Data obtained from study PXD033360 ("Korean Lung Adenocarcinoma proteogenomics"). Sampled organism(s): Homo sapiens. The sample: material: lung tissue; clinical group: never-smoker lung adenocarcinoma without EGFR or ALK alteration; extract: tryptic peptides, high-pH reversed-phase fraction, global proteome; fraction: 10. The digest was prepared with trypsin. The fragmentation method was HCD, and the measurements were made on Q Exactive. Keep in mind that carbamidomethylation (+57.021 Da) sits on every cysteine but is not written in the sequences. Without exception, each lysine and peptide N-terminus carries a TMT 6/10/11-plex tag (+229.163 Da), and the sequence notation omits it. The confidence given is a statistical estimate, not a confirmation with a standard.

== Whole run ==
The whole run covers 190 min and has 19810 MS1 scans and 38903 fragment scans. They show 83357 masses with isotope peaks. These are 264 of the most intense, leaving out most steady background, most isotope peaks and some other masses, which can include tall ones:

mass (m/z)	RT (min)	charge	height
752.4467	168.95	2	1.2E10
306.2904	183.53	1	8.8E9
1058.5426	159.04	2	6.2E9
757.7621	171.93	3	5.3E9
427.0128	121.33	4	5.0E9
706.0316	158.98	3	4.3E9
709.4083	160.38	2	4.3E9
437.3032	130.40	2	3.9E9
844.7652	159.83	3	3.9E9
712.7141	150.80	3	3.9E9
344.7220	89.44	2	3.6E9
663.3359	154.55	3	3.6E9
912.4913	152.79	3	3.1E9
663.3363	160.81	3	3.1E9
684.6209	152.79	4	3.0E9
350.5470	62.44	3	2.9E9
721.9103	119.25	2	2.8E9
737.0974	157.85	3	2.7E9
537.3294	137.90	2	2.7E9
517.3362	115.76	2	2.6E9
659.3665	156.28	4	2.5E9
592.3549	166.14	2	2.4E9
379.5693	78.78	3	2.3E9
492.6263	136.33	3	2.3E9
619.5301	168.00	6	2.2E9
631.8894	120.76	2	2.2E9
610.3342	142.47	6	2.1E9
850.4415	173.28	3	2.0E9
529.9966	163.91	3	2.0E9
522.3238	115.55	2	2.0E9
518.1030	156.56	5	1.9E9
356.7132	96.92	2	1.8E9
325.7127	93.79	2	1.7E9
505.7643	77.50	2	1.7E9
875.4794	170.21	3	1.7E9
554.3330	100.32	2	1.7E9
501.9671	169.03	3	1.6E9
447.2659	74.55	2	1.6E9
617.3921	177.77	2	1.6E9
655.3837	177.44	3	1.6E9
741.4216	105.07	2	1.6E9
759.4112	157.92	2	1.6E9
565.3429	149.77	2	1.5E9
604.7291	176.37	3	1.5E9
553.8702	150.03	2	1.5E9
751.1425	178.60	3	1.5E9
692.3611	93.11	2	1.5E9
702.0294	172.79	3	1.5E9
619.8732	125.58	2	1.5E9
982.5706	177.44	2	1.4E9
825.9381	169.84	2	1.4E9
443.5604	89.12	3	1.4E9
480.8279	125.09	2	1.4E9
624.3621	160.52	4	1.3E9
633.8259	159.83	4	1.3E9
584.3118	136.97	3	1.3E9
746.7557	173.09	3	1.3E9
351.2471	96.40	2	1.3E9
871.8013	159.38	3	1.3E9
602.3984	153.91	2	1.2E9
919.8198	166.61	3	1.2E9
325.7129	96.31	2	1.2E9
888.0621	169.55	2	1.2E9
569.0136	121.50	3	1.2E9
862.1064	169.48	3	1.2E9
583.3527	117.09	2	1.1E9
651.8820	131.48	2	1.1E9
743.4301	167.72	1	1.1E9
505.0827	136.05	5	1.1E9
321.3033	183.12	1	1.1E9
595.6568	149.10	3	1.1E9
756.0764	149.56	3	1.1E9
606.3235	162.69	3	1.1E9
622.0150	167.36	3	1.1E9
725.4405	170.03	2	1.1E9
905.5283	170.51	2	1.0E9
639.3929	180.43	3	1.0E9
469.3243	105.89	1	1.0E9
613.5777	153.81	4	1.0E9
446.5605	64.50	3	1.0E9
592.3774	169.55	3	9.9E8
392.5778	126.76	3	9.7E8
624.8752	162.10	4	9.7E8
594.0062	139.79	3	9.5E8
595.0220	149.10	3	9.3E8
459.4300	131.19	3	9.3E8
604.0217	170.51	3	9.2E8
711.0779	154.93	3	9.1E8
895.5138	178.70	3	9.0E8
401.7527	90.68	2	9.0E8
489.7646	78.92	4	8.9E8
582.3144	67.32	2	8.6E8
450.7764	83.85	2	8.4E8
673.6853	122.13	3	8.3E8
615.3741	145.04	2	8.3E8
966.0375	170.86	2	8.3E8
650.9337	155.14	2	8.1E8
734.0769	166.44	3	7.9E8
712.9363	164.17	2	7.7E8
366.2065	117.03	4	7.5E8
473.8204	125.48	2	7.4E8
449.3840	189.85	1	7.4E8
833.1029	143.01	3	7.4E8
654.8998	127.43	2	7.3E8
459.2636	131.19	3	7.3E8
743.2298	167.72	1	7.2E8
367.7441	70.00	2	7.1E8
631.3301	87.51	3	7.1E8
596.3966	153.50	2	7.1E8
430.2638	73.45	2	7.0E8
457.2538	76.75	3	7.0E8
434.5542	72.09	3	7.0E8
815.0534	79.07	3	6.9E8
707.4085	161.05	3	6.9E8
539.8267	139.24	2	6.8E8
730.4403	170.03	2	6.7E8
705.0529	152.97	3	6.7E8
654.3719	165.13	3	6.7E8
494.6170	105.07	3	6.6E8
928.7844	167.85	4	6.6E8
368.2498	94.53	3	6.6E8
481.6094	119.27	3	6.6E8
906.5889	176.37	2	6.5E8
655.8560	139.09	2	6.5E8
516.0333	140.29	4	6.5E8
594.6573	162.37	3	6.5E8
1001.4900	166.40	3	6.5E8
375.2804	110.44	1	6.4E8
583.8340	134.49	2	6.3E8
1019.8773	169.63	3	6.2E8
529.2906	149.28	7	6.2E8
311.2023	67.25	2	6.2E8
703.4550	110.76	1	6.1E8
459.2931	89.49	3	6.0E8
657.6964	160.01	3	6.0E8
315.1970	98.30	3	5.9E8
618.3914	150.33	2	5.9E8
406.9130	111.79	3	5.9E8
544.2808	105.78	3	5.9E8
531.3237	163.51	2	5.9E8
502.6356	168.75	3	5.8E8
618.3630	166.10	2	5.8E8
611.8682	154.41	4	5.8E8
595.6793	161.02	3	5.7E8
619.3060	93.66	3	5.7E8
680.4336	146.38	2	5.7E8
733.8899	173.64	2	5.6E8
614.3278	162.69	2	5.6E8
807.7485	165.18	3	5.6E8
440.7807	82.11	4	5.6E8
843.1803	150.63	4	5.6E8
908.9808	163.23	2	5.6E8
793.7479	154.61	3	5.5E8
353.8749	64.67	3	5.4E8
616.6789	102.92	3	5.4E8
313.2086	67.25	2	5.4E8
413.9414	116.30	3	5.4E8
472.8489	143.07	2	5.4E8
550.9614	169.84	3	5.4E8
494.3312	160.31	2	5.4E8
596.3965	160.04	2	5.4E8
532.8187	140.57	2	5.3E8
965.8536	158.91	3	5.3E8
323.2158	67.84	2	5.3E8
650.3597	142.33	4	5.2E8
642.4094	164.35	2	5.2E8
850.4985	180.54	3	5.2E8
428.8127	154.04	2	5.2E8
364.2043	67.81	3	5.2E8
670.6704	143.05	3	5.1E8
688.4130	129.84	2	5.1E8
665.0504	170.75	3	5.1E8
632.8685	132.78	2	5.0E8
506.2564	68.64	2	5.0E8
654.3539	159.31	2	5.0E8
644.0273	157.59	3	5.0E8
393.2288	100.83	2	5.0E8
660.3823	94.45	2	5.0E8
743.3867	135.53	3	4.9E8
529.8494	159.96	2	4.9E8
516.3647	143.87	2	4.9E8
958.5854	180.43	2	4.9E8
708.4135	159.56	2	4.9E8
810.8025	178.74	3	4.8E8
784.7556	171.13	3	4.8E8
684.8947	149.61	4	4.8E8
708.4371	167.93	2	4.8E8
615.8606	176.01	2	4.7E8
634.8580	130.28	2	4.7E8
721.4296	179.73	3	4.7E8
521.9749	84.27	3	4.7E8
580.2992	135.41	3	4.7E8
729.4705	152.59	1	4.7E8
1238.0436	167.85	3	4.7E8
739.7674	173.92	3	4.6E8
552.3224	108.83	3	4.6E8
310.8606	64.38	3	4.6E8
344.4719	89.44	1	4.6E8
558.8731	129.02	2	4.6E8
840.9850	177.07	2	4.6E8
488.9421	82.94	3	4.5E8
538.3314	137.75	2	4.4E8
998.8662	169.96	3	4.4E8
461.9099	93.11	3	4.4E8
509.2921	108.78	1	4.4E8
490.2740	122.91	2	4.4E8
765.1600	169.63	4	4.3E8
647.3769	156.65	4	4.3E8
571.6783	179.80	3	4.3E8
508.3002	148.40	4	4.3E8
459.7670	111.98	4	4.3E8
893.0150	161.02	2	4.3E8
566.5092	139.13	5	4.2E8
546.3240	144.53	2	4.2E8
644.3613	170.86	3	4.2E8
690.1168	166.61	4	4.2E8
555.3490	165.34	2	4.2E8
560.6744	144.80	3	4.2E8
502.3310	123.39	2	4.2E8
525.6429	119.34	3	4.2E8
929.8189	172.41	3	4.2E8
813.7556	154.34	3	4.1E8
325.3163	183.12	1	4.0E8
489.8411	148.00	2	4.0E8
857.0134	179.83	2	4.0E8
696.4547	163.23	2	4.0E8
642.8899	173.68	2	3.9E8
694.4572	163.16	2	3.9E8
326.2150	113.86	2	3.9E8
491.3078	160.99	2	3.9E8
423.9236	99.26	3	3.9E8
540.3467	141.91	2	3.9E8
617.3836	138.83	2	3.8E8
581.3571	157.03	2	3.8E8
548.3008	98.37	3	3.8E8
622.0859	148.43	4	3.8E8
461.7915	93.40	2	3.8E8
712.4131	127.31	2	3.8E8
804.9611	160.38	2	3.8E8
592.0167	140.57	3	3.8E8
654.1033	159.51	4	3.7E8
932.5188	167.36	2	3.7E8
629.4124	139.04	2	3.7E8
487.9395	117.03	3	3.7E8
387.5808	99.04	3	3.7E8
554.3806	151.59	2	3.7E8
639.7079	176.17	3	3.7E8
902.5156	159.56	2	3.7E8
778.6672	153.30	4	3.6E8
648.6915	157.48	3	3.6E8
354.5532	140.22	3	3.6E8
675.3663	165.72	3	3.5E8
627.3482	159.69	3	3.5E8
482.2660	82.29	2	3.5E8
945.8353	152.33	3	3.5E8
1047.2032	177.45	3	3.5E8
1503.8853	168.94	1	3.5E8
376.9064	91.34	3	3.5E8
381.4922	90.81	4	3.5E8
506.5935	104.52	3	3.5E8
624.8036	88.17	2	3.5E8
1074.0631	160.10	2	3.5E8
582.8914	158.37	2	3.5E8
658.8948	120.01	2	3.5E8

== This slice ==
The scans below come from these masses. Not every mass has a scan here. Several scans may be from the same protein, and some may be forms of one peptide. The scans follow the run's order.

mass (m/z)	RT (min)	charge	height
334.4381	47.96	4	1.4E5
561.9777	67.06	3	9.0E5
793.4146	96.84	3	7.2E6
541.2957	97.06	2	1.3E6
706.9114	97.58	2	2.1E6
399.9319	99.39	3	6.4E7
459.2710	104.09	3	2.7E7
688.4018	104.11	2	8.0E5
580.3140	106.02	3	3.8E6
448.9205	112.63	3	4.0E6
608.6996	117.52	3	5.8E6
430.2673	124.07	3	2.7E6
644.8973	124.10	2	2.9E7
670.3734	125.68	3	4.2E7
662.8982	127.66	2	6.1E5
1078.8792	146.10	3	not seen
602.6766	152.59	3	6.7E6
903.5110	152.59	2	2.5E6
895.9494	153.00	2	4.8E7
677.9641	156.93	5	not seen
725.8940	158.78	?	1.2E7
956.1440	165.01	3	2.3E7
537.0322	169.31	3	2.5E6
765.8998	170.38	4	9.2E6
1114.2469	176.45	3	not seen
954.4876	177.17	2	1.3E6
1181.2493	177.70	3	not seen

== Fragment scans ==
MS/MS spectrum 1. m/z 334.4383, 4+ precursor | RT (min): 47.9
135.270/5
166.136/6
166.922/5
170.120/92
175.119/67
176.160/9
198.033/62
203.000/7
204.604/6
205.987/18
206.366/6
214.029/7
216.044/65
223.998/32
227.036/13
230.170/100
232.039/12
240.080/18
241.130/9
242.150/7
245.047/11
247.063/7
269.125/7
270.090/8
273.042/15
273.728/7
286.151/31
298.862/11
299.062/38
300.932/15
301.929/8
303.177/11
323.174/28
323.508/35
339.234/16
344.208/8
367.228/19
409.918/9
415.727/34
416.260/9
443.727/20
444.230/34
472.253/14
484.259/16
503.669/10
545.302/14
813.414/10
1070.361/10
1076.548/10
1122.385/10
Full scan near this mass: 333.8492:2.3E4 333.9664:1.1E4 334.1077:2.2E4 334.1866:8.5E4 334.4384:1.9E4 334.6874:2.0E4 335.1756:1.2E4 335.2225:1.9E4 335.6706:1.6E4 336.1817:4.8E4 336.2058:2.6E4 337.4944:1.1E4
Marked peaks: 175.119 = y1, 303.177 = y2, 416.260 = y3, 545.302 = y4, 415.727 = y6²⁺, 484.259 = y7²⁺, 323.174 = y7³⁺, 367.228 = b1, 286.151 = y2-NH3, 813.414 = y6-NH3, 339.234 = a1, 230.170 = tag ion, 323.508 = y7³⁺ iso1
Best match: HHERELQR with an M+1 precursor
How sure: firm, 99%
Source protein: TRIO and F-actin-binding protein (TRIOBP, Q9H2D6)

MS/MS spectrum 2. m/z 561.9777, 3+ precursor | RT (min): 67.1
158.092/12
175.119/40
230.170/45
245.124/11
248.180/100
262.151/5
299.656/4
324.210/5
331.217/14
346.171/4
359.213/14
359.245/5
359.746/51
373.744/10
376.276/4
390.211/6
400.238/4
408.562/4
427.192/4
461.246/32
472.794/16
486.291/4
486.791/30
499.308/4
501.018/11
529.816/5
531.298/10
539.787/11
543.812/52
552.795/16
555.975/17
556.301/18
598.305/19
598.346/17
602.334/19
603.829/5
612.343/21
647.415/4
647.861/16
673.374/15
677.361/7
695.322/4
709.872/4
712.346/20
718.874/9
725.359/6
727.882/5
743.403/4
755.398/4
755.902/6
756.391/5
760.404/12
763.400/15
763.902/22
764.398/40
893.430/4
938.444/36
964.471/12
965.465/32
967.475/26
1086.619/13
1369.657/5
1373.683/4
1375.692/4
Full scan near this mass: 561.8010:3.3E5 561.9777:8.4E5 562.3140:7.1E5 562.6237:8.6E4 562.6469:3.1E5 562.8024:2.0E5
Marked peaks: -
Best match: unidentified

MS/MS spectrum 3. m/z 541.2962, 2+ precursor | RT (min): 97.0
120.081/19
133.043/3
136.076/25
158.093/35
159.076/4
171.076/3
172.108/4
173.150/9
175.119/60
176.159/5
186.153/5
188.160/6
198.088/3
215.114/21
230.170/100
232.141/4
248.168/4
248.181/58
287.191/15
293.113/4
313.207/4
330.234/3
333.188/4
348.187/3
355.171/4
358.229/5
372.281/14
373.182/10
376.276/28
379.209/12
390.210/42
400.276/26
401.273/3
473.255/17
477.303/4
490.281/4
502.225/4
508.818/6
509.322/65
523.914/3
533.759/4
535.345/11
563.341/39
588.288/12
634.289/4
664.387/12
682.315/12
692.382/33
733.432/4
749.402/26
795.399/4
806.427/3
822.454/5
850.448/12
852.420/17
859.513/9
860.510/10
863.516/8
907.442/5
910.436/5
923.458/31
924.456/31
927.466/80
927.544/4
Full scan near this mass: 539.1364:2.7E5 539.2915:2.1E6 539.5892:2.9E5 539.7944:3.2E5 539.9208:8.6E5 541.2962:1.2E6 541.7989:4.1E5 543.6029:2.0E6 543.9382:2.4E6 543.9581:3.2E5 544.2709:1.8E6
Marked peaks: 175.119 = y1, 232.141 = y2, 333.188 = y3, 390.210 = y4, 682.315 = y6, 795.399 = y7, 287.191 = b1, 400.276 = b2, 563.341 = b3, 692.382 = b4, 749.402 = b5, 850.448 = b6, 158.093 = y1-NH3, 215.114 = y2-NH3, 373.182 = y4-NH3, 502.225 = y5-NH3, 372.281 = a2, 535.345 = a3, 664.387 = a4, 822.454 = a6, 136.076 = immonium Y, 230.170 = tag ion
Best match: GLYEGTGR
How sure: firm, 99%
Source protein: DNA (cytosine-5)-methyltransferase 3A (DNMT3A, Q9Y6K1) (or a close relative)

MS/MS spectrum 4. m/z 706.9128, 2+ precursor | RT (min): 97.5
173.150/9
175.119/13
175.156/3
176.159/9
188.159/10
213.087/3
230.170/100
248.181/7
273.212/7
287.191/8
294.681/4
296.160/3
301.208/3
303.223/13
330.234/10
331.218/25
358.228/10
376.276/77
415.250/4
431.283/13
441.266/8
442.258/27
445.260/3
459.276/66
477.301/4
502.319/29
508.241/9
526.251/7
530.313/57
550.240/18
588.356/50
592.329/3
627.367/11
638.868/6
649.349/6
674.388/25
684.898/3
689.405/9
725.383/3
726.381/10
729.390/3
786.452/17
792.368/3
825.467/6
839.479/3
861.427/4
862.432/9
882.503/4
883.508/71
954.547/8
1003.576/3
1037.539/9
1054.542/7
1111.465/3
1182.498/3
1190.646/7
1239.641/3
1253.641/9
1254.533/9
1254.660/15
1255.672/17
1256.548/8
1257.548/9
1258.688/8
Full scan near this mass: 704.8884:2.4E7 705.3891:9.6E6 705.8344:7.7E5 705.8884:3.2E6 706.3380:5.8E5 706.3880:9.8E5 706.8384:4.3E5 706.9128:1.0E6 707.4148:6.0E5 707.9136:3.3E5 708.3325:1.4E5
Marked peaks: 376.276 = y1, 588.356 = y3, 689.405 = y4, 786.452 = y5, 883.508 = y6, 442.258 = y6²⁺, 954.547 = y7, 331.218 = b1, 459.276 = b2, 530.313 = b3, 627.367 = b4, 825.467 = b6, 1037.539 = b8, 441.266 = b2-H2O, 303.223 = a1, 431.283 = a2, 502.319 = a3, 213.087 = internal PD, 296.160 = internal PPT, 508.241 = internal PPTPD, 230.170 = tag ion
Best match: TQAPPTPDK
How sure: firm, 99%
Source protein: Solute carrier family 12 member 7 (SLC12A7, Q9Y666)
Probable second peptide in the scan: AGFSGPDCSQR [z=2] - 175.119 = y1, 358.228 = b2, 550.240 = y4, 592.329 = b4, 649.349 = b5, 861.427 = b7

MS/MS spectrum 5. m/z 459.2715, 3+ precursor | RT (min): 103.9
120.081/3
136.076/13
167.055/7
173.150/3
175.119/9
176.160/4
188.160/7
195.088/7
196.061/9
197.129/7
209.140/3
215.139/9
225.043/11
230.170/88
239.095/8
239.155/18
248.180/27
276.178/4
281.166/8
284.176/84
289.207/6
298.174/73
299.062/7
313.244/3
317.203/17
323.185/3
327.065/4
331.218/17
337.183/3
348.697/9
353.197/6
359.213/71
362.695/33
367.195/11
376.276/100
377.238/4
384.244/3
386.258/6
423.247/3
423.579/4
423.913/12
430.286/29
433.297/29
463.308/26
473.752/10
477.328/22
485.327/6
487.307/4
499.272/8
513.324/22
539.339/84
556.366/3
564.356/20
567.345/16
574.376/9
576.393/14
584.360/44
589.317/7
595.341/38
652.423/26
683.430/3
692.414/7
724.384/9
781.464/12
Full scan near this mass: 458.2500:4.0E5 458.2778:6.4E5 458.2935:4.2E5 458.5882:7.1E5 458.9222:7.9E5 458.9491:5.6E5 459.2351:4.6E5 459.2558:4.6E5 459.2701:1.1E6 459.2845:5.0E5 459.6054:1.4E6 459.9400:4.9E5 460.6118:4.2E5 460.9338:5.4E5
Marked peaks: 376.276 = y1, 539.339 = y2, 652.423 = y3, 781.464 = y4, 359.213 = b1, 595.341 = b3, 298.174 = b3²⁺, 724.384 = b4, 362.695 = b4²⁺, 331.218 = a1, 430.286 = a2, 567.345 = a3, 136.076 = immonium Y, 230.170 = tag ion
Best match: EVHELYK
How sure: firm, 99%
Source protein: RNA-binding protein RO60 (RO60, P10155)

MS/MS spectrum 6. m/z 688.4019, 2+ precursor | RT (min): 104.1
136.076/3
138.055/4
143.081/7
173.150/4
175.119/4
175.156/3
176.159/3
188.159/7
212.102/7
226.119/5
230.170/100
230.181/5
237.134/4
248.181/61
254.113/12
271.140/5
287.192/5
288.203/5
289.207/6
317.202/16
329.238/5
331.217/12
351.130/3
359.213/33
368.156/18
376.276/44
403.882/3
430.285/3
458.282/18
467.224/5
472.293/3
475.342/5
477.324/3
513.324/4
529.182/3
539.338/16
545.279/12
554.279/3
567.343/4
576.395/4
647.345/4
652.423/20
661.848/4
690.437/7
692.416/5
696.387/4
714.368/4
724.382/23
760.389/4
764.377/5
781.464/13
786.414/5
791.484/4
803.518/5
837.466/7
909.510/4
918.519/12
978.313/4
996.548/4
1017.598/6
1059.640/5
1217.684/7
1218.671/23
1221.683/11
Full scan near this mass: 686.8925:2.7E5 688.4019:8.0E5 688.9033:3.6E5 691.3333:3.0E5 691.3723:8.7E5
The same neutral mass as scan 5, at another charge and at about the same time. The peaks in common include that scan's b1, b4, y1, y2, y3 and y4.
Marked peaks: 376.276 = y1, 539.338 = y2, 652.423 = y3, 781.464 = y4, 918.519 = y5, 1017.598 = y6, 359.213 = b1, 458.282 = b2, 724.382 = b4, 837.466 = b5, 331.217 = a1, 430.285 = a2, 567.343 = a3, 696.387 = a4, 136.076 = immonium Y, 230.170 = tag ion
Best match: EVHELYK
How sure: firm, 99%
Source protein: RNA-binding protein RO60 (RO60, P10155)

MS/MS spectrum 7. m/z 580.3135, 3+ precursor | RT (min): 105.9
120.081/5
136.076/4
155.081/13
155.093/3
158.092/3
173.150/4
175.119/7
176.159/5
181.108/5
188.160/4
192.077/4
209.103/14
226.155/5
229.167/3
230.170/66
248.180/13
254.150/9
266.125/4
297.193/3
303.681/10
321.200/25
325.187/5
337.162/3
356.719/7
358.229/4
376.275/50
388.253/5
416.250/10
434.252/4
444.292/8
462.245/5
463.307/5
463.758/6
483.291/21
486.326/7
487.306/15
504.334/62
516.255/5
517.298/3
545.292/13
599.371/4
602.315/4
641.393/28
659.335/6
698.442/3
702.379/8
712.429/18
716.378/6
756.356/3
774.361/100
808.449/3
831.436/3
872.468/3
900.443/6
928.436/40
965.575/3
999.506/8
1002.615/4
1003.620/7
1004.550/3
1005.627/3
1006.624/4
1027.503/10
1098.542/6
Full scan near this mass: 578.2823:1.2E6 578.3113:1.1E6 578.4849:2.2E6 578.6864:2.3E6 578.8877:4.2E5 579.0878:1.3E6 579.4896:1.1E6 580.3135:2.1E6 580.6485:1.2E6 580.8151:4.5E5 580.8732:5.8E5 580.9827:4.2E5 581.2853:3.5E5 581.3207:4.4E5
Marked peaks: 376.275 = y1, 504.334 = y2, 641.393 = y3, 321.200 = y3²⁺, 712.429 = y4, 356.719 = y4²⁺, 965.575 = y7, 483.291 = y7²⁺, 416.250 = b1, 545.292 = b2, 602.315 = b3, 659.335 = b4, 774.361 = b5, 928.436 = b7, 1027.503 = b8, 1098.542 = b9, 486.326 = y2-H2O, 487.306 = y2-NH3, 756.356 = b5-H2O, 388.253 = a1, 517.298 = a2, 900.443 = a7, 999.506 = a8, 155.081 = internal PG, 181.108 = internal AH-CO, 209.103 = internal AH, 254.150 = internal PGV, 266.125 = internal HQ, 325.187 = internal PGVA, 337.162 = internal AHQ, 462.245 = internal PGVAH, 230.170 = tag ion
Best match: WEGGDPGVAHQK
How sure: firm, 99%
Source protein: Heat shock 70 kDa protein 12B (HSPA12B, Q96MM6)

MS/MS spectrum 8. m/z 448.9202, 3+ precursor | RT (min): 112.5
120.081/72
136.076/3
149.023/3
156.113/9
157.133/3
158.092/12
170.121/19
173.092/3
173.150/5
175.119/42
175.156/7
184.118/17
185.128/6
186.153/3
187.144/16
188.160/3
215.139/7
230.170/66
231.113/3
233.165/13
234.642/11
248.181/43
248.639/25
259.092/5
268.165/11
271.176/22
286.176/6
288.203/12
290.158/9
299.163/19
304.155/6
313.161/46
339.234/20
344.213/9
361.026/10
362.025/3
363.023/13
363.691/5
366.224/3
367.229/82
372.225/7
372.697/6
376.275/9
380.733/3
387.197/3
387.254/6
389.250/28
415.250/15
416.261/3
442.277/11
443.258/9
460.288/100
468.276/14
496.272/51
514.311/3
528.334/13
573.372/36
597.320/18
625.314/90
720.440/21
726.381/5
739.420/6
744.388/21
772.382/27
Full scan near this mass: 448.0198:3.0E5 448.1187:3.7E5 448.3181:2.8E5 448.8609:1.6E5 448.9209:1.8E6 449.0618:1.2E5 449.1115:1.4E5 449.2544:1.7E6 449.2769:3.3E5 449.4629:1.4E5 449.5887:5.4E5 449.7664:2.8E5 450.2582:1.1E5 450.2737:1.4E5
Marked peaks: 175.119 = y1, 288.203 = y2, 389.250 = y3, 460.288 = y4, 573.372 = y5, 720.440 = y6, 367.229 = b1, 184.118 = b1²⁺, 496.272 = b2, 248.639 = b2²⁺, 625.314 = b3, 313.161 = b3²⁺, 772.382 = b4, 158.092 = y1-NH3, 271.176 = y2-NH3, 372.225 = y3-NH3, 442.277 = y4-H2O, 443.258 = y4-NH3, 304.155 = b3-H2O²⁺, 339.234 = a1, 468.276 = a2, 597.320 = a3, 744.388 = a4, 157.133 = internal IA-CO, 173.092 = internal AT, 185.128 = internal IA, 187.144 = internal TI-CO, 215.139 = internal TI, 259.092 = internal EE, 268.165 = internal IAT-H2O, 286.176 = internal IAT, 120.081 = immonium F, 230.170 = tag ion
Best match: HEEFIATIR
How sure: firm, 99%
Source protein: Zinc finger C2HC domain-containing protein 1A (ZC2HC1A, Q96GY0)

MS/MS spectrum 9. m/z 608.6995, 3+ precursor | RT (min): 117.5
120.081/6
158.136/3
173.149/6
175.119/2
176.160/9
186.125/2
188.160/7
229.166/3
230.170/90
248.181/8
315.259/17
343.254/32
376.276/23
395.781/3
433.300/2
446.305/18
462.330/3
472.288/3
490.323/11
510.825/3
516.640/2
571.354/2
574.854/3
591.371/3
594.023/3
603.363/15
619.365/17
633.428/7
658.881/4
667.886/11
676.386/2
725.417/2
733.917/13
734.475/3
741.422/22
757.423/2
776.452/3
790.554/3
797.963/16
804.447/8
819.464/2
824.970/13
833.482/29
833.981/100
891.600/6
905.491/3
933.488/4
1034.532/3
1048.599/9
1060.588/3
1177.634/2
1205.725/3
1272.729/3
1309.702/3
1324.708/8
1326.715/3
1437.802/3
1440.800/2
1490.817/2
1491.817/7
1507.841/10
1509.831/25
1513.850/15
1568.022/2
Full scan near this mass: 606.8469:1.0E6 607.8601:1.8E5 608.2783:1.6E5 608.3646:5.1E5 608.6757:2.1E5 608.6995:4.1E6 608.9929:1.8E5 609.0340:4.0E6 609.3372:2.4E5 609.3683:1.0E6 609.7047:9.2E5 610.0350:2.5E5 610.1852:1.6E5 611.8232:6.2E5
Marked peaks: 376.276 = y1, 790.554 = y3, 395.781 = y3²⁺, 891.600 = y4, 446.305 = y4²⁺, 510.825 = y5²⁺, 574.854 = y6²⁺, 1205.725 = y7, 603.363 = y7²⁺, 667.886 = y8²⁺, 741.422 = y9²⁺, 343.254 = b1, 490.323 = b2, 619.365 = b3, 676.386 = b4, 804.447 = b5, 933.488 = b6, 1034.532 = b7, 658.881 = y8-H2O²⁺, 315.259 = a1, 462.330 = a2, 591.371 = a3, 776.452 = a5, 905.491 = a6, 120.081 = immonium F, 230.170 = tag ion
Best match: LFEGQETGKK
How sure: firm, 99%
Source protein: Glycine--tRNA ligase (GARS1, P41250)

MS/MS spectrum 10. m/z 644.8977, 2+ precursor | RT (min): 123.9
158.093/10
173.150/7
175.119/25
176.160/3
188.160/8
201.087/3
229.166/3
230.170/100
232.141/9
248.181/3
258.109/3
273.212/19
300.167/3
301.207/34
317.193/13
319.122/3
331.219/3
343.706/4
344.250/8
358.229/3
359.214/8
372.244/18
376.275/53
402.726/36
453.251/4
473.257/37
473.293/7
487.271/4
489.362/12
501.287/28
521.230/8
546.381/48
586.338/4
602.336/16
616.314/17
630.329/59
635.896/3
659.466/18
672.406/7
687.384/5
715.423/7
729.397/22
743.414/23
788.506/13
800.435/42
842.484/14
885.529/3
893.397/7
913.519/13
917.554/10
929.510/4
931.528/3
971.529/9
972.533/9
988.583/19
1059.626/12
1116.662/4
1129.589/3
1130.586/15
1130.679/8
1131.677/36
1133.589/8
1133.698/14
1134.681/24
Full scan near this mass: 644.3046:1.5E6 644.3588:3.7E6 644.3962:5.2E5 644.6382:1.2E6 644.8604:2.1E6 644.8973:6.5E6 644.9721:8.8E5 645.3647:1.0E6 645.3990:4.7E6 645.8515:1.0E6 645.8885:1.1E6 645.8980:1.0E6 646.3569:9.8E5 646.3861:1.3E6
Marked peaks: 376.275 = y1, 489.362 = y2, 546.381 = y3, 659.466 = y4, 788.506 = y5, 917.554 = y6, 988.583 = y7, 301.207 = b1, 372.244 = b2, 501.287 = b3, 630.329 = b4, 743.414 = b5, 800.435 = b6, 913.519 = b7, 273.212 = a1, 344.250 = a2, 473.293 = a3, 602.336 = a4, 715.423 = a5, 885.529 = a7, 635.896 = p-H2O²⁺, 201.087 = internal AE, 230.170 = tag ion
Best match: AAEEIGIK
How sure: firm, 99%
Source protein: C-1-tetrahydrofolate synthase, cytoplasmic (MTHFD1, P11586)
Probable second peptide in the scan: EQELLEAAR [z=2] - 175.119 = y1, 317.193 = y3, 487.271 = b2, 616.314 = b3, 672.406 = y6, 729.397 = b4, 842.484 = b5, 929.510 = y8, 971.529 = b6

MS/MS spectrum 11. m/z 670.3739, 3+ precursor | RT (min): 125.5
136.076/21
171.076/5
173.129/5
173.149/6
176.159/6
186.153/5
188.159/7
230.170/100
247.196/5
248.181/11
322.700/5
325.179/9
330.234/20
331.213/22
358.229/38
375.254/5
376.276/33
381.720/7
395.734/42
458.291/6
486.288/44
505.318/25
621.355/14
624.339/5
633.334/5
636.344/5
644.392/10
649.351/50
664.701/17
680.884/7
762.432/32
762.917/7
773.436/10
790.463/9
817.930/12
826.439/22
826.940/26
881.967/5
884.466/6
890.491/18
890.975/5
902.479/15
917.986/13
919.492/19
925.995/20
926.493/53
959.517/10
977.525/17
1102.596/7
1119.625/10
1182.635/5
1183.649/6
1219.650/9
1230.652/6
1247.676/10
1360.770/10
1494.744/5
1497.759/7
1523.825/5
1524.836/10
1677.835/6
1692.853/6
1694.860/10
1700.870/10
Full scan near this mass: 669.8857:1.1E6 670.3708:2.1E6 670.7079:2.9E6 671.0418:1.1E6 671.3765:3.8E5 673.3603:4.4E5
Marked peaks: 376.276 = y1, 505.318 = y2, 331.213 = y3²⁺, 790.463 = y4, 395.734 = y4²⁺, 1119.625 = y7, 1247.676 = y8, 624.339 = y8²⁺, 1360.770 = y9, 680.884 = y9²⁺, 1523.825 = y10, 826.439 = y11²⁺, 358.229 = b1, 486.288 = b2, 649.351 = b3, 762.432 = b4, 890.491 = b5, 977.525 = b6, 1219.650 = b8, 644.392 = y3-NH3, 322.700 = y3-NH3²⁺, 773.436 = y4-NH3, 902.479 = y5-NH3, 1102.596 = y7-NH3, 1230.652 = y8-NH3, 817.930 = y11-NH3²⁺, 959.517 = b6-H2O, 330.234 = a1, 458.291 = a2, 621.355 = a3, 664.701 = p-NH3³⁺, 136.076 = immonium Y, 230.170 = tag ion, 826.940 = y11²⁺ iso1
Best match: QQYLQSIEEREK
How sure: firm, 99%
Source protein: Succinate dehydrogenase [ubiquinone] iron-sulfur subunit, mitochondrial (SDHB, P21912)

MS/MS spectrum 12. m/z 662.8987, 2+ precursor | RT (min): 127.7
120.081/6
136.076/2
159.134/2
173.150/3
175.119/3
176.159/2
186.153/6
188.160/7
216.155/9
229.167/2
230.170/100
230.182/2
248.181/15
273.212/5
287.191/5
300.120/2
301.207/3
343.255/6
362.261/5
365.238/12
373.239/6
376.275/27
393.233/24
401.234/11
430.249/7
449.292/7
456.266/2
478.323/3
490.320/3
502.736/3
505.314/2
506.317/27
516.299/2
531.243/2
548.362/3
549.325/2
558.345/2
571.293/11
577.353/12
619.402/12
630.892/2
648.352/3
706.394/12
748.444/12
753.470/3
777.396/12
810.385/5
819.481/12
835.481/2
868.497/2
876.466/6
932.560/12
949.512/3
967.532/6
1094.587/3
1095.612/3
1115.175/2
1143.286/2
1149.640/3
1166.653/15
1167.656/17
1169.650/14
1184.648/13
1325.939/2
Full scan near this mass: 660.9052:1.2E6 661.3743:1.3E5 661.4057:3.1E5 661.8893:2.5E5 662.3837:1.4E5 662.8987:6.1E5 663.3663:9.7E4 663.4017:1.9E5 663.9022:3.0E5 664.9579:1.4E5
Marked peaks: 376.275 = y1, 490.320 = y2, 577.353 = y3, 706.394 = y4, 819.481 = y5, 932.560 = y6, 393.233 = b1, 506.317 = b2, 619.402 = b3, 748.444 = b4, 835.481 = b5, 949.512 = b6, 401.234 = y5-H2O²⁺, 365.238 = a1, 478.323 = a2, 136.076 = immonium Y, 230.170 = tag ion
Best match: YLIESNK
How sure: firm, 99%
Source protein: UDP-glucose:glycoprotein glucosyltransferase 2 (UGGT2, Q9NYU1)

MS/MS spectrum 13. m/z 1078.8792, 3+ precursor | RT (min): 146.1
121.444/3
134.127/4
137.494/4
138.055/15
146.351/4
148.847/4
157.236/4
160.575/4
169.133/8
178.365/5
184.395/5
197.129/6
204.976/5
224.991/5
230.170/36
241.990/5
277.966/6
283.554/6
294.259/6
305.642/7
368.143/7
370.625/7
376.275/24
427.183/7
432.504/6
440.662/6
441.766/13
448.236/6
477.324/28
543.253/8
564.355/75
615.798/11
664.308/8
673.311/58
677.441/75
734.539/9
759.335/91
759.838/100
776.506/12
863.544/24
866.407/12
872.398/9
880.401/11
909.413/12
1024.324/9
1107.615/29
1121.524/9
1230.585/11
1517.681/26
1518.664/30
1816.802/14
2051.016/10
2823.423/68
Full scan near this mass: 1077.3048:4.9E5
Marked peaks: 376.275 = y1, 477.324 = y2, 564.355 = y3, 677.441 = y4, 776.506 = y5, 863.544 = y6, 1107.615 = y8, 1230.585 = b8, 615.798 = b8²⁺, 673.311 = b9²⁺, 1517.681 = b11, 759.335 = b11²⁺, 880.401 = b13²⁺, 1816.802 = b14, 543.253 = b7-NH3²⁺, 664.308 = b9-H2O²⁺, 169.133 = internal PV-CO, 197.129 = internal PV, 230.170 = tag ion, 759.838 = b11²⁺ iso1
Best match: TRNEENEQDGDLEGPVIDESVLSTK with an M+2 precursor
How sure: firm, 99%
Source protein: Terminal uridylyltransferase 7 (TUT7, Q5VYS8)

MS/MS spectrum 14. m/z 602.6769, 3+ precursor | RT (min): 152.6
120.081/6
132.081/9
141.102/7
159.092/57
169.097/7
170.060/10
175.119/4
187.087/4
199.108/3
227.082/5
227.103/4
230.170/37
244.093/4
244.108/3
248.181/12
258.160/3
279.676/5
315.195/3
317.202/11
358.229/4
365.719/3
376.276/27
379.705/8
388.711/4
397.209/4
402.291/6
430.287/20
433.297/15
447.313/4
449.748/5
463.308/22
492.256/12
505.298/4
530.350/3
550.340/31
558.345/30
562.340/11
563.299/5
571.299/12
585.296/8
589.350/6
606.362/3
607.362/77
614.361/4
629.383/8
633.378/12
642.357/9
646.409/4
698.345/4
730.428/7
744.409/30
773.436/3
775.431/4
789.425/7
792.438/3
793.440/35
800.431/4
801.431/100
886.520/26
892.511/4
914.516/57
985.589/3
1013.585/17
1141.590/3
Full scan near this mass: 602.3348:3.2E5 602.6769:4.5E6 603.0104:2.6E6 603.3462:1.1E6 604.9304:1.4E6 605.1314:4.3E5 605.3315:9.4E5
Marked peaks: 376.276 = y1, 463.308 = y2, 550.340 = y3, 607.362 = y4, 793.440 = y5, 892.511 = y6, 317.202 = b1, 430.287 = b2, 558.345 = b3, 629.383 = b4, 744.409 = b5, 801.431 = b6, 914.516 = b7, 1013.585 = b8, 589.350 = y4-H2O, 775.431 = y5-H2O, 388.711 = y5-NH3²⁺, 402.291 = a2, 530.350 = a3, 773.436 = a6, 886.520 = a7, 985.589 = a8, 244.093 = internal ADG, 244.108 = internal WG, 159.092 = immonium W, 230.170 = tag ion
Best match: SIQADGLVWGSSK
How sure: firm, 99%
Source protein: Elongation factor 1-beta (EEF1B2, P24534)

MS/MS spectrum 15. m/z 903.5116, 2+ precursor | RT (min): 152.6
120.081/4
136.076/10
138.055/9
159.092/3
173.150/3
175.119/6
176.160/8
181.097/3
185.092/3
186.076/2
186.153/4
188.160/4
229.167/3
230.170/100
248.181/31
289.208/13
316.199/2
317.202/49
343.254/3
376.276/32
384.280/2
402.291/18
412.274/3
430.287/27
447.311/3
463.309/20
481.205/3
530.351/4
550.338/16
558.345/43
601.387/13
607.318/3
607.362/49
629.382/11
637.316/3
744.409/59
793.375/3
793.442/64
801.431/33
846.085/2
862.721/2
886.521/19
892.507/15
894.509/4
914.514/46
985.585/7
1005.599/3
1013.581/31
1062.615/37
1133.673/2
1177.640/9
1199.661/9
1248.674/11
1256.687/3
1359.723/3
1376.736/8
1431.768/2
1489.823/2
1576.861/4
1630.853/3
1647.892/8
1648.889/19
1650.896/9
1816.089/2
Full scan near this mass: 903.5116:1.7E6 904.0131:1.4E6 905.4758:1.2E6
Same neutral mass as scan 14, at another charge and at about the same time. Shared peaks include scan 14's b7, b8, y1, y2, y3, y4, y5 and y6.
Marked peaks: 376.276 = y1, 463.309 = y2, 550.338 = y3, 607.362 = y4, 793.442 = y5, 892.507 = y6, 1005.599 = y7, 1062.615 = y8, 1177.640 = y9, 1248.674 = y10, 1376.736 = y11, 1489.823 = y12, 317.202 = b1, 430.287 = b2, 558.345 = b3, 629.382 = b4, 744.409 = b5, 801.431 = b6, 914.514 = b7, 1013.581 = b8, 1199.661 = b9, 1256.687 = b10, 412.274 = b2-H2O, 289.208 = a1, 402.291 = a2, 530.351 = a3, 601.387 = a4, 886.521 = a7, 985.585 = a8, 894.509 = p-H2O²⁺, 159.092 = immonium W, 230.170 = tag ion
Best match: SIQADGLVWGSSK
How sure: firm, 99%
Source protein: Elongation factor 1-beta (EEF1B2, P24534)

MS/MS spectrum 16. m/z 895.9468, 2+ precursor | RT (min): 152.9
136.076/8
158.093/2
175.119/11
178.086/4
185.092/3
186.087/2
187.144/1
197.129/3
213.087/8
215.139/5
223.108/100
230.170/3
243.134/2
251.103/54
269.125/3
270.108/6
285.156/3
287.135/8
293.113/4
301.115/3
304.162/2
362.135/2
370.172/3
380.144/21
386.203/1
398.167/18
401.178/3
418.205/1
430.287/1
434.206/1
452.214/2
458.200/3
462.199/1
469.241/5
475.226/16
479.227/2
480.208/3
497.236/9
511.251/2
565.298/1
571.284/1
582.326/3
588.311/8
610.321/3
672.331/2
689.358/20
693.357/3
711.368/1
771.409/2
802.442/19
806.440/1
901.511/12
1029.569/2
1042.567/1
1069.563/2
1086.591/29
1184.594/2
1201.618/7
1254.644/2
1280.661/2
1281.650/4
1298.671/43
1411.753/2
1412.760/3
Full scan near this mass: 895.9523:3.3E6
Marked peaks: -
Best match: none found

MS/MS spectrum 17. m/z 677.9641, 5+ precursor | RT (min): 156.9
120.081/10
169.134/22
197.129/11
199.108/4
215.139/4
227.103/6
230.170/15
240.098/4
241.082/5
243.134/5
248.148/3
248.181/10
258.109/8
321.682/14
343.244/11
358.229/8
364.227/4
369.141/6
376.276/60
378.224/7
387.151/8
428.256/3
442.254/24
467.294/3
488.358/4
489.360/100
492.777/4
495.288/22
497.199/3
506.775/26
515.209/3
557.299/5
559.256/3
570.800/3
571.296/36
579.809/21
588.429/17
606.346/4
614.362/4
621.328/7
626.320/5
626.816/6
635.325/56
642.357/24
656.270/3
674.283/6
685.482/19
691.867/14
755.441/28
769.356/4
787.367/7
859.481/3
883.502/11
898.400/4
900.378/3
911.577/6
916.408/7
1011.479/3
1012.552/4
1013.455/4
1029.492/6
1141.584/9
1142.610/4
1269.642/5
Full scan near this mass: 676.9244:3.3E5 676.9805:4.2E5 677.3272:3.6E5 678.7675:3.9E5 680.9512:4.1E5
Marked peaks: 376.276 = y1, 489.360 = y2, 588.429 = y3, 685.482 = y4, 343.244 = y4²⁺, 911.577 = y6, 358.229 = b1, 495.288 = b2, 248.148 = b2²⁺, 642.357 = b3, 321.682 = b3²⁺, 755.441 = b4, 378.224 = b4²⁺, 883.502 = b5, 442.254 = b5²⁺, 506.775 = b6²⁺, 1141.584 = b7, 571.296 = b7²⁺, 1269.642 = b8, 635.325 = b8²⁺, 691.867 = b9²⁺, 626.320 = b8-H2O²⁺, 626.816 = b8-NH3²⁺, 467.294 = a2, 614.362 = a3, 169.134 = internal PV-CO, 197.129 = internal PV, 199.108 = internal TP, 215.139 = internal LT, 227.103 = internal PE, 240.098 = internal QE-H2O, 243.134 = internal LE, 258.109 = internal QE, 369.141 = internal QEE-H2O, 387.151 = internal QEE, 515.209 = internal QEEQ, 120.081 = immonium F, 230.170 = tag ion
Best match: QHFIQEEQILEIDCTM(ox)LTPEPVLK
How sure: firm, 99%
Source protein: Glycine--tRNA ligase (GARS1, P41250)

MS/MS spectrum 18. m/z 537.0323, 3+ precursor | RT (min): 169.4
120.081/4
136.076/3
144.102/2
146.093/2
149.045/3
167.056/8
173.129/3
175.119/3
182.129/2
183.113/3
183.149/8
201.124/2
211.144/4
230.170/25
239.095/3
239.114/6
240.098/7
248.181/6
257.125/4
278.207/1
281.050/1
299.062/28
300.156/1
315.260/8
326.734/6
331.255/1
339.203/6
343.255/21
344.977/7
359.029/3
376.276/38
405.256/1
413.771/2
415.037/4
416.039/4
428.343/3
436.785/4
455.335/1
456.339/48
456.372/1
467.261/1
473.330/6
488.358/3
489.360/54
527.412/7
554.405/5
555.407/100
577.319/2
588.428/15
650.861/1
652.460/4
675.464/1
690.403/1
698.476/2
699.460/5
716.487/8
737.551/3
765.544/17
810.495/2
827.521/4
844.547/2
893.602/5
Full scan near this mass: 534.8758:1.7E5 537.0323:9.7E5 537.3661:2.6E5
Marked peaks: 376.276 = y1, 489.360 = y2, 588.428 = y3, 716.487 = y4, 844.547 = y5, 343.255 = b1, 456.339 = b2, 555.407 = b3, 652.460 = b4, 765.544 = b5, 893.602 = b6, 698.476 = y4-H2O, 699.460 = y4-NH3, 827.521 = y5-NH3, 315.260 = a1, 428.343 = a2, 527.412 = a3, 737.551 = a5, 183.149 = internal PI-CO, 211.144 = internal PI, 257.125 = internal QQ, 339.203 = internal PIQ, 467.261 = internal PIQQ, 230.170 = tag ion
Best match: ILVPIQQVLK
How sure: firm, 99%
Source protein: Heat shock 70 kDa protein 13 (HSPA13, P48723)

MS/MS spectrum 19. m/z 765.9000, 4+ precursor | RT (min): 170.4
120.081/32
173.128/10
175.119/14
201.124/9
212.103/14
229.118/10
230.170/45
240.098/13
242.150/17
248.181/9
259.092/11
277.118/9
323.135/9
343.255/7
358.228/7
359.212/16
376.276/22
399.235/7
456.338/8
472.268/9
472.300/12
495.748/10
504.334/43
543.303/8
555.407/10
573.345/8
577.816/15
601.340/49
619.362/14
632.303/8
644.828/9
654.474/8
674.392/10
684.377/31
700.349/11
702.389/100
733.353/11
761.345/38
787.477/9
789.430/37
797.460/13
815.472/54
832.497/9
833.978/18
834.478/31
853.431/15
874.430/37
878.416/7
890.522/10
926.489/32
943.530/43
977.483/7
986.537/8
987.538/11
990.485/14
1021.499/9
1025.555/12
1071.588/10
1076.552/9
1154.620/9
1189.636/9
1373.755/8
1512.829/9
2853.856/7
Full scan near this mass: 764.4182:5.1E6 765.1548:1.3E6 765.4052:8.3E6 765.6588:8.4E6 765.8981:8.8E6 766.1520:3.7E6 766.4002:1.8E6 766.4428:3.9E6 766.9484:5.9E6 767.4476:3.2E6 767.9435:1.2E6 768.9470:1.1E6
Marked peaks: 376.276 = y1, 504.334 = y3, 619.362 = y4, 853.431 = y6, 990.485 = y7, 495.748 = y7²⁺, 644.828 = y10²⁺, 359.212 = b1, 472.300 = b2, 601.340 = b3, 702.389 = b4, 815.472 = b5, 943.530 = b6, 1071.588 = b7, 789.430 = y6-CH4SO, 926.489 = y7-CH4SO, 1025.555 = y8-CH4SO, 700.349 = y11-NH3²⁺, 684.377 = b4-H2O, 797.460 = b5-H2O, 1154.620 = b8-H2O, 573.345 = a3, 674.392 = a4, 787.477 = a5, 173.128 = internal TV-CO, 201.124 = internal TV, 229.118 = internal VE, 242.150 = internal LQ, 259.092 = internal EE, 230.170 = tag ion
Best match: ELETLQQTVEELQAQVHSM(ox)DGAK with an M+2 precursor
How sure: firm, 98%
Source protein: GRIP1-associated protein 1 (GRIPAP1, Q4V328)

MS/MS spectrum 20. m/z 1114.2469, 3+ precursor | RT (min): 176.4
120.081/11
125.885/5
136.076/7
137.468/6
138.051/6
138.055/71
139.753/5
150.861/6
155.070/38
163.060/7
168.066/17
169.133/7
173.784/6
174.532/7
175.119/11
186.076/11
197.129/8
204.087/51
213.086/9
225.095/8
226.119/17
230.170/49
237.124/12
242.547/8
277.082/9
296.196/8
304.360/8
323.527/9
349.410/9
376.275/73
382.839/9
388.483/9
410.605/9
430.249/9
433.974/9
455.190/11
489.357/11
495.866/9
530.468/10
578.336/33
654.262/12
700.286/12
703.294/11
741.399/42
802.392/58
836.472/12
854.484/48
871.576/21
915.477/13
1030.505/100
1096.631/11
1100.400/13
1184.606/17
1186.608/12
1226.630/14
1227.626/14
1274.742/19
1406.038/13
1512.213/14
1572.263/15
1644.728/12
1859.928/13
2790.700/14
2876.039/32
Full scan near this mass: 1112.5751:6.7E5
Marked peaks: 376.275 = y1, 578.336 = y3, 741.399 = y4, 854.484 = y5, 430.249 = b2, 802.392 = b5, 915.477 = b6, 1030.505 = b7, 1226.630 = b9, 836.472 = y5-H2O, 296.196 = internal PVV, 455.190 = internal PQND, 136.076 = immonium Y, 230.170 = tag ion, 1227.626 = b9 iso1
Best match: AEWADIDPVPQNDGPNPVVQIIYSDK with an M+2 precursor
How sure: tentative, 55%
Competing matches: AEWADIDPVPQN(deam)DGPNPVVQIIYSDK with an M+1 precursor - speculative, 15%; AEWADIDPVPQNDGPN(deam)PVVQIIYSDK with an M+1 precursor - speculative, 10%
Source protein: Protein farnesyltransferase/geranylgeranyltransferase type-1 subunit alpha (FNTA, P49354)

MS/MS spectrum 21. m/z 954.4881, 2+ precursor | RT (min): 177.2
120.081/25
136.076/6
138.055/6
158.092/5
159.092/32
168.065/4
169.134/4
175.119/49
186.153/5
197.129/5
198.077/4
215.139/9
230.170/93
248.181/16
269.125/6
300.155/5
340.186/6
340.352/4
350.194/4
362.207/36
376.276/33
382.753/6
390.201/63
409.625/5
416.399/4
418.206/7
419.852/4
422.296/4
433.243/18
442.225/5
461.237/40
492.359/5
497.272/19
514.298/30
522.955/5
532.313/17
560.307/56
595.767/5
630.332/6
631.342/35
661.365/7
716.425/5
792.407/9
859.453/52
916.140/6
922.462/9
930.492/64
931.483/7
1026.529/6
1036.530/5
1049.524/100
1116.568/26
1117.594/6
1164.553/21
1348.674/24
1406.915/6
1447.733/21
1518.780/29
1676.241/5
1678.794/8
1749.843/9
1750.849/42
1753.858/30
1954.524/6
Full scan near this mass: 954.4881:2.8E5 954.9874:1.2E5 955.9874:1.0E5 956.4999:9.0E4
Marked peaks: 175.119 = y1, 514.298 = y4, 661.365 = y5, 792.407 = y6, 1049.524 = y8, 1164.553 = y9, 1348.674 = y11, 1447.733 = y12, 1518.780 = y13, 390.201 = b1, 461.237 = b2, 560.307 = b3, 631.342 = b4, 859.453 = b6, 930.492 = b7, 1116.568 = b8, 158.092 = y1-NH3, 497.272 = y4-NH3, 362.207 = a1, 433.243 = a2, 532.313 = a3, 300.155 = internal ALD, 340.186 = internal PLE, 120.081 = immonium F, 159.092 = immonium W, 230.170 = tag ion
Best match: CAVALDAWMFPLER
How sure: firm, 99%
Source protein: Platelet-activating factor acetylhydrolase 2, cytoplasmic (PAFAH2, Q99487)

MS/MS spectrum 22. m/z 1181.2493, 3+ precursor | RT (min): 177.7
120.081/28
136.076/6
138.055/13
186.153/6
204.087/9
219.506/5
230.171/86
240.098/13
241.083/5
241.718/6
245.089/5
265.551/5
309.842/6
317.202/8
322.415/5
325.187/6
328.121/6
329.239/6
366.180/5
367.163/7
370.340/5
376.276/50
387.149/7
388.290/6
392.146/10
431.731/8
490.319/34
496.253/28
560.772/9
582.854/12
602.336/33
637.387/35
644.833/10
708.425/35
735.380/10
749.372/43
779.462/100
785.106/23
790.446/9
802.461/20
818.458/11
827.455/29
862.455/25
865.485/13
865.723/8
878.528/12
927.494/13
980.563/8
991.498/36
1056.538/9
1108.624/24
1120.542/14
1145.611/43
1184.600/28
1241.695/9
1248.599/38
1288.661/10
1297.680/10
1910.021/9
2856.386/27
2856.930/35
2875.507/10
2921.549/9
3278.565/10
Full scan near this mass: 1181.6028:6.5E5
Marked peaks: 376.276 = y1, 490.319 = y2, 637.387 = y3, 708.425 = y4, 779.462 = y5, 878.528 = y6, 329.239 = b1, 602.336 = b4, 749.372 = b5, 862.455 = b6, 991.498 = b7, 1120.542 = b8, 1248.599 = b9, 927.494 = b7-CH4SO, 1056.538 = b8-CH4SO, 1184.600 = b9-CH4SO, 1297.680 = b10-CH4SO, 387.149 = internal EEQ, 392.146 = internal FED, 120.081 = immonium F, 136.076 = immonium Y, 230.171 = tag ion
Best match: VGTDM(ox)LEEQITAFEDYVQSM(ox)DVAAFNK
How sure: good, 90%
Source protein: Elongation factor 1-beta (EEF1B2, P24534)

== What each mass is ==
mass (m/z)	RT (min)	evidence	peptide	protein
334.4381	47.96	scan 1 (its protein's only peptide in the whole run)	HHERELQR with an M+1 precursor	TRIOBP (rests on one peptide)
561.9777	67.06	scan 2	unlabelled	-
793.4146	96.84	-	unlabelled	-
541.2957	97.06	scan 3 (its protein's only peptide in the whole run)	GLYEGTGR	DNMT3A (or a close relative) (rests on one peptide)
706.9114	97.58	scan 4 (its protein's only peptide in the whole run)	TQAPPTPDK	SLC12A7 (rests on one peptide)
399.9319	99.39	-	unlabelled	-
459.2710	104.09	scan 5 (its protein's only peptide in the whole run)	EVHELYK	RO60 (rests on one peptide)
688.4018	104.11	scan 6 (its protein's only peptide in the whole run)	EVHELYK	RO60 (rests on one peptide)
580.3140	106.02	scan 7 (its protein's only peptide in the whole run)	WEGGDPGVAHQK	HSPA12B (rests on one peptide)
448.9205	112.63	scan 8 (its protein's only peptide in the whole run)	HEEFIATIR	ZC2HC1A (rests on one peptide)
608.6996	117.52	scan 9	LFEGQETGKK	GARS1
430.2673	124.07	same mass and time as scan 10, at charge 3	AAEEIGIK	MTHFD1
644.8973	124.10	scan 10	AAEEIGIK	MTHFD1
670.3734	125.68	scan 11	QQYLQSIEEREK	SDHB
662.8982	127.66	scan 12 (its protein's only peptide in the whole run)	YLIESNK	UGGT2 (rests on one peptide)
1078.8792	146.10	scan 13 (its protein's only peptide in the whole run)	TRNEENEQDGDLEGPVIDESVLSTK with an M+2 precursor	TUT7 (rests on one peptide)
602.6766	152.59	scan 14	SIQADGLVWGSSK	EEF1B2
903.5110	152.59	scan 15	SIQADGLVWGSSK	EEF1B2
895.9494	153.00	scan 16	unlabelled	-
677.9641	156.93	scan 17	QHFIQEEQILEIDCTM(ox)LTPEPVLK	GARS1
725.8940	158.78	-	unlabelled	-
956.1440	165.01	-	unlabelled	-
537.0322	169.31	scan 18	ILVPIQQVLK	HSPA13
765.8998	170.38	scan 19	ELETLQQTVEELQAQVHSM(ox)DGAK with an M+2 precursor	GRIPAP1
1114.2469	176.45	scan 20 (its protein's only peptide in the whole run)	AEWADIDPVPQNDGPNPVVQIIYSDK with an M+2 precursor (uncertain)	FNTA (rests on one peptide)
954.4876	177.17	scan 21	CAVALDAWMFPLER	PAFAH2
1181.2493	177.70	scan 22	VGTDM(ox)LEEQITAFEDYVQSM(ox)DVAAFNK	EEF1B2

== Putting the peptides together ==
- Scans 9 and 17: 2 peptides of Glycine--tRNA ligase (GARS1, P41250). These scans cover residues 167-190 and 725-734 of its 739 residues.
- Scans 14, 15 and 22: 2 peptides of Elongation factor 1-beta (EEF1B2, P24534). These scans cover residues 164-176 and 198-224 of its 225 residues.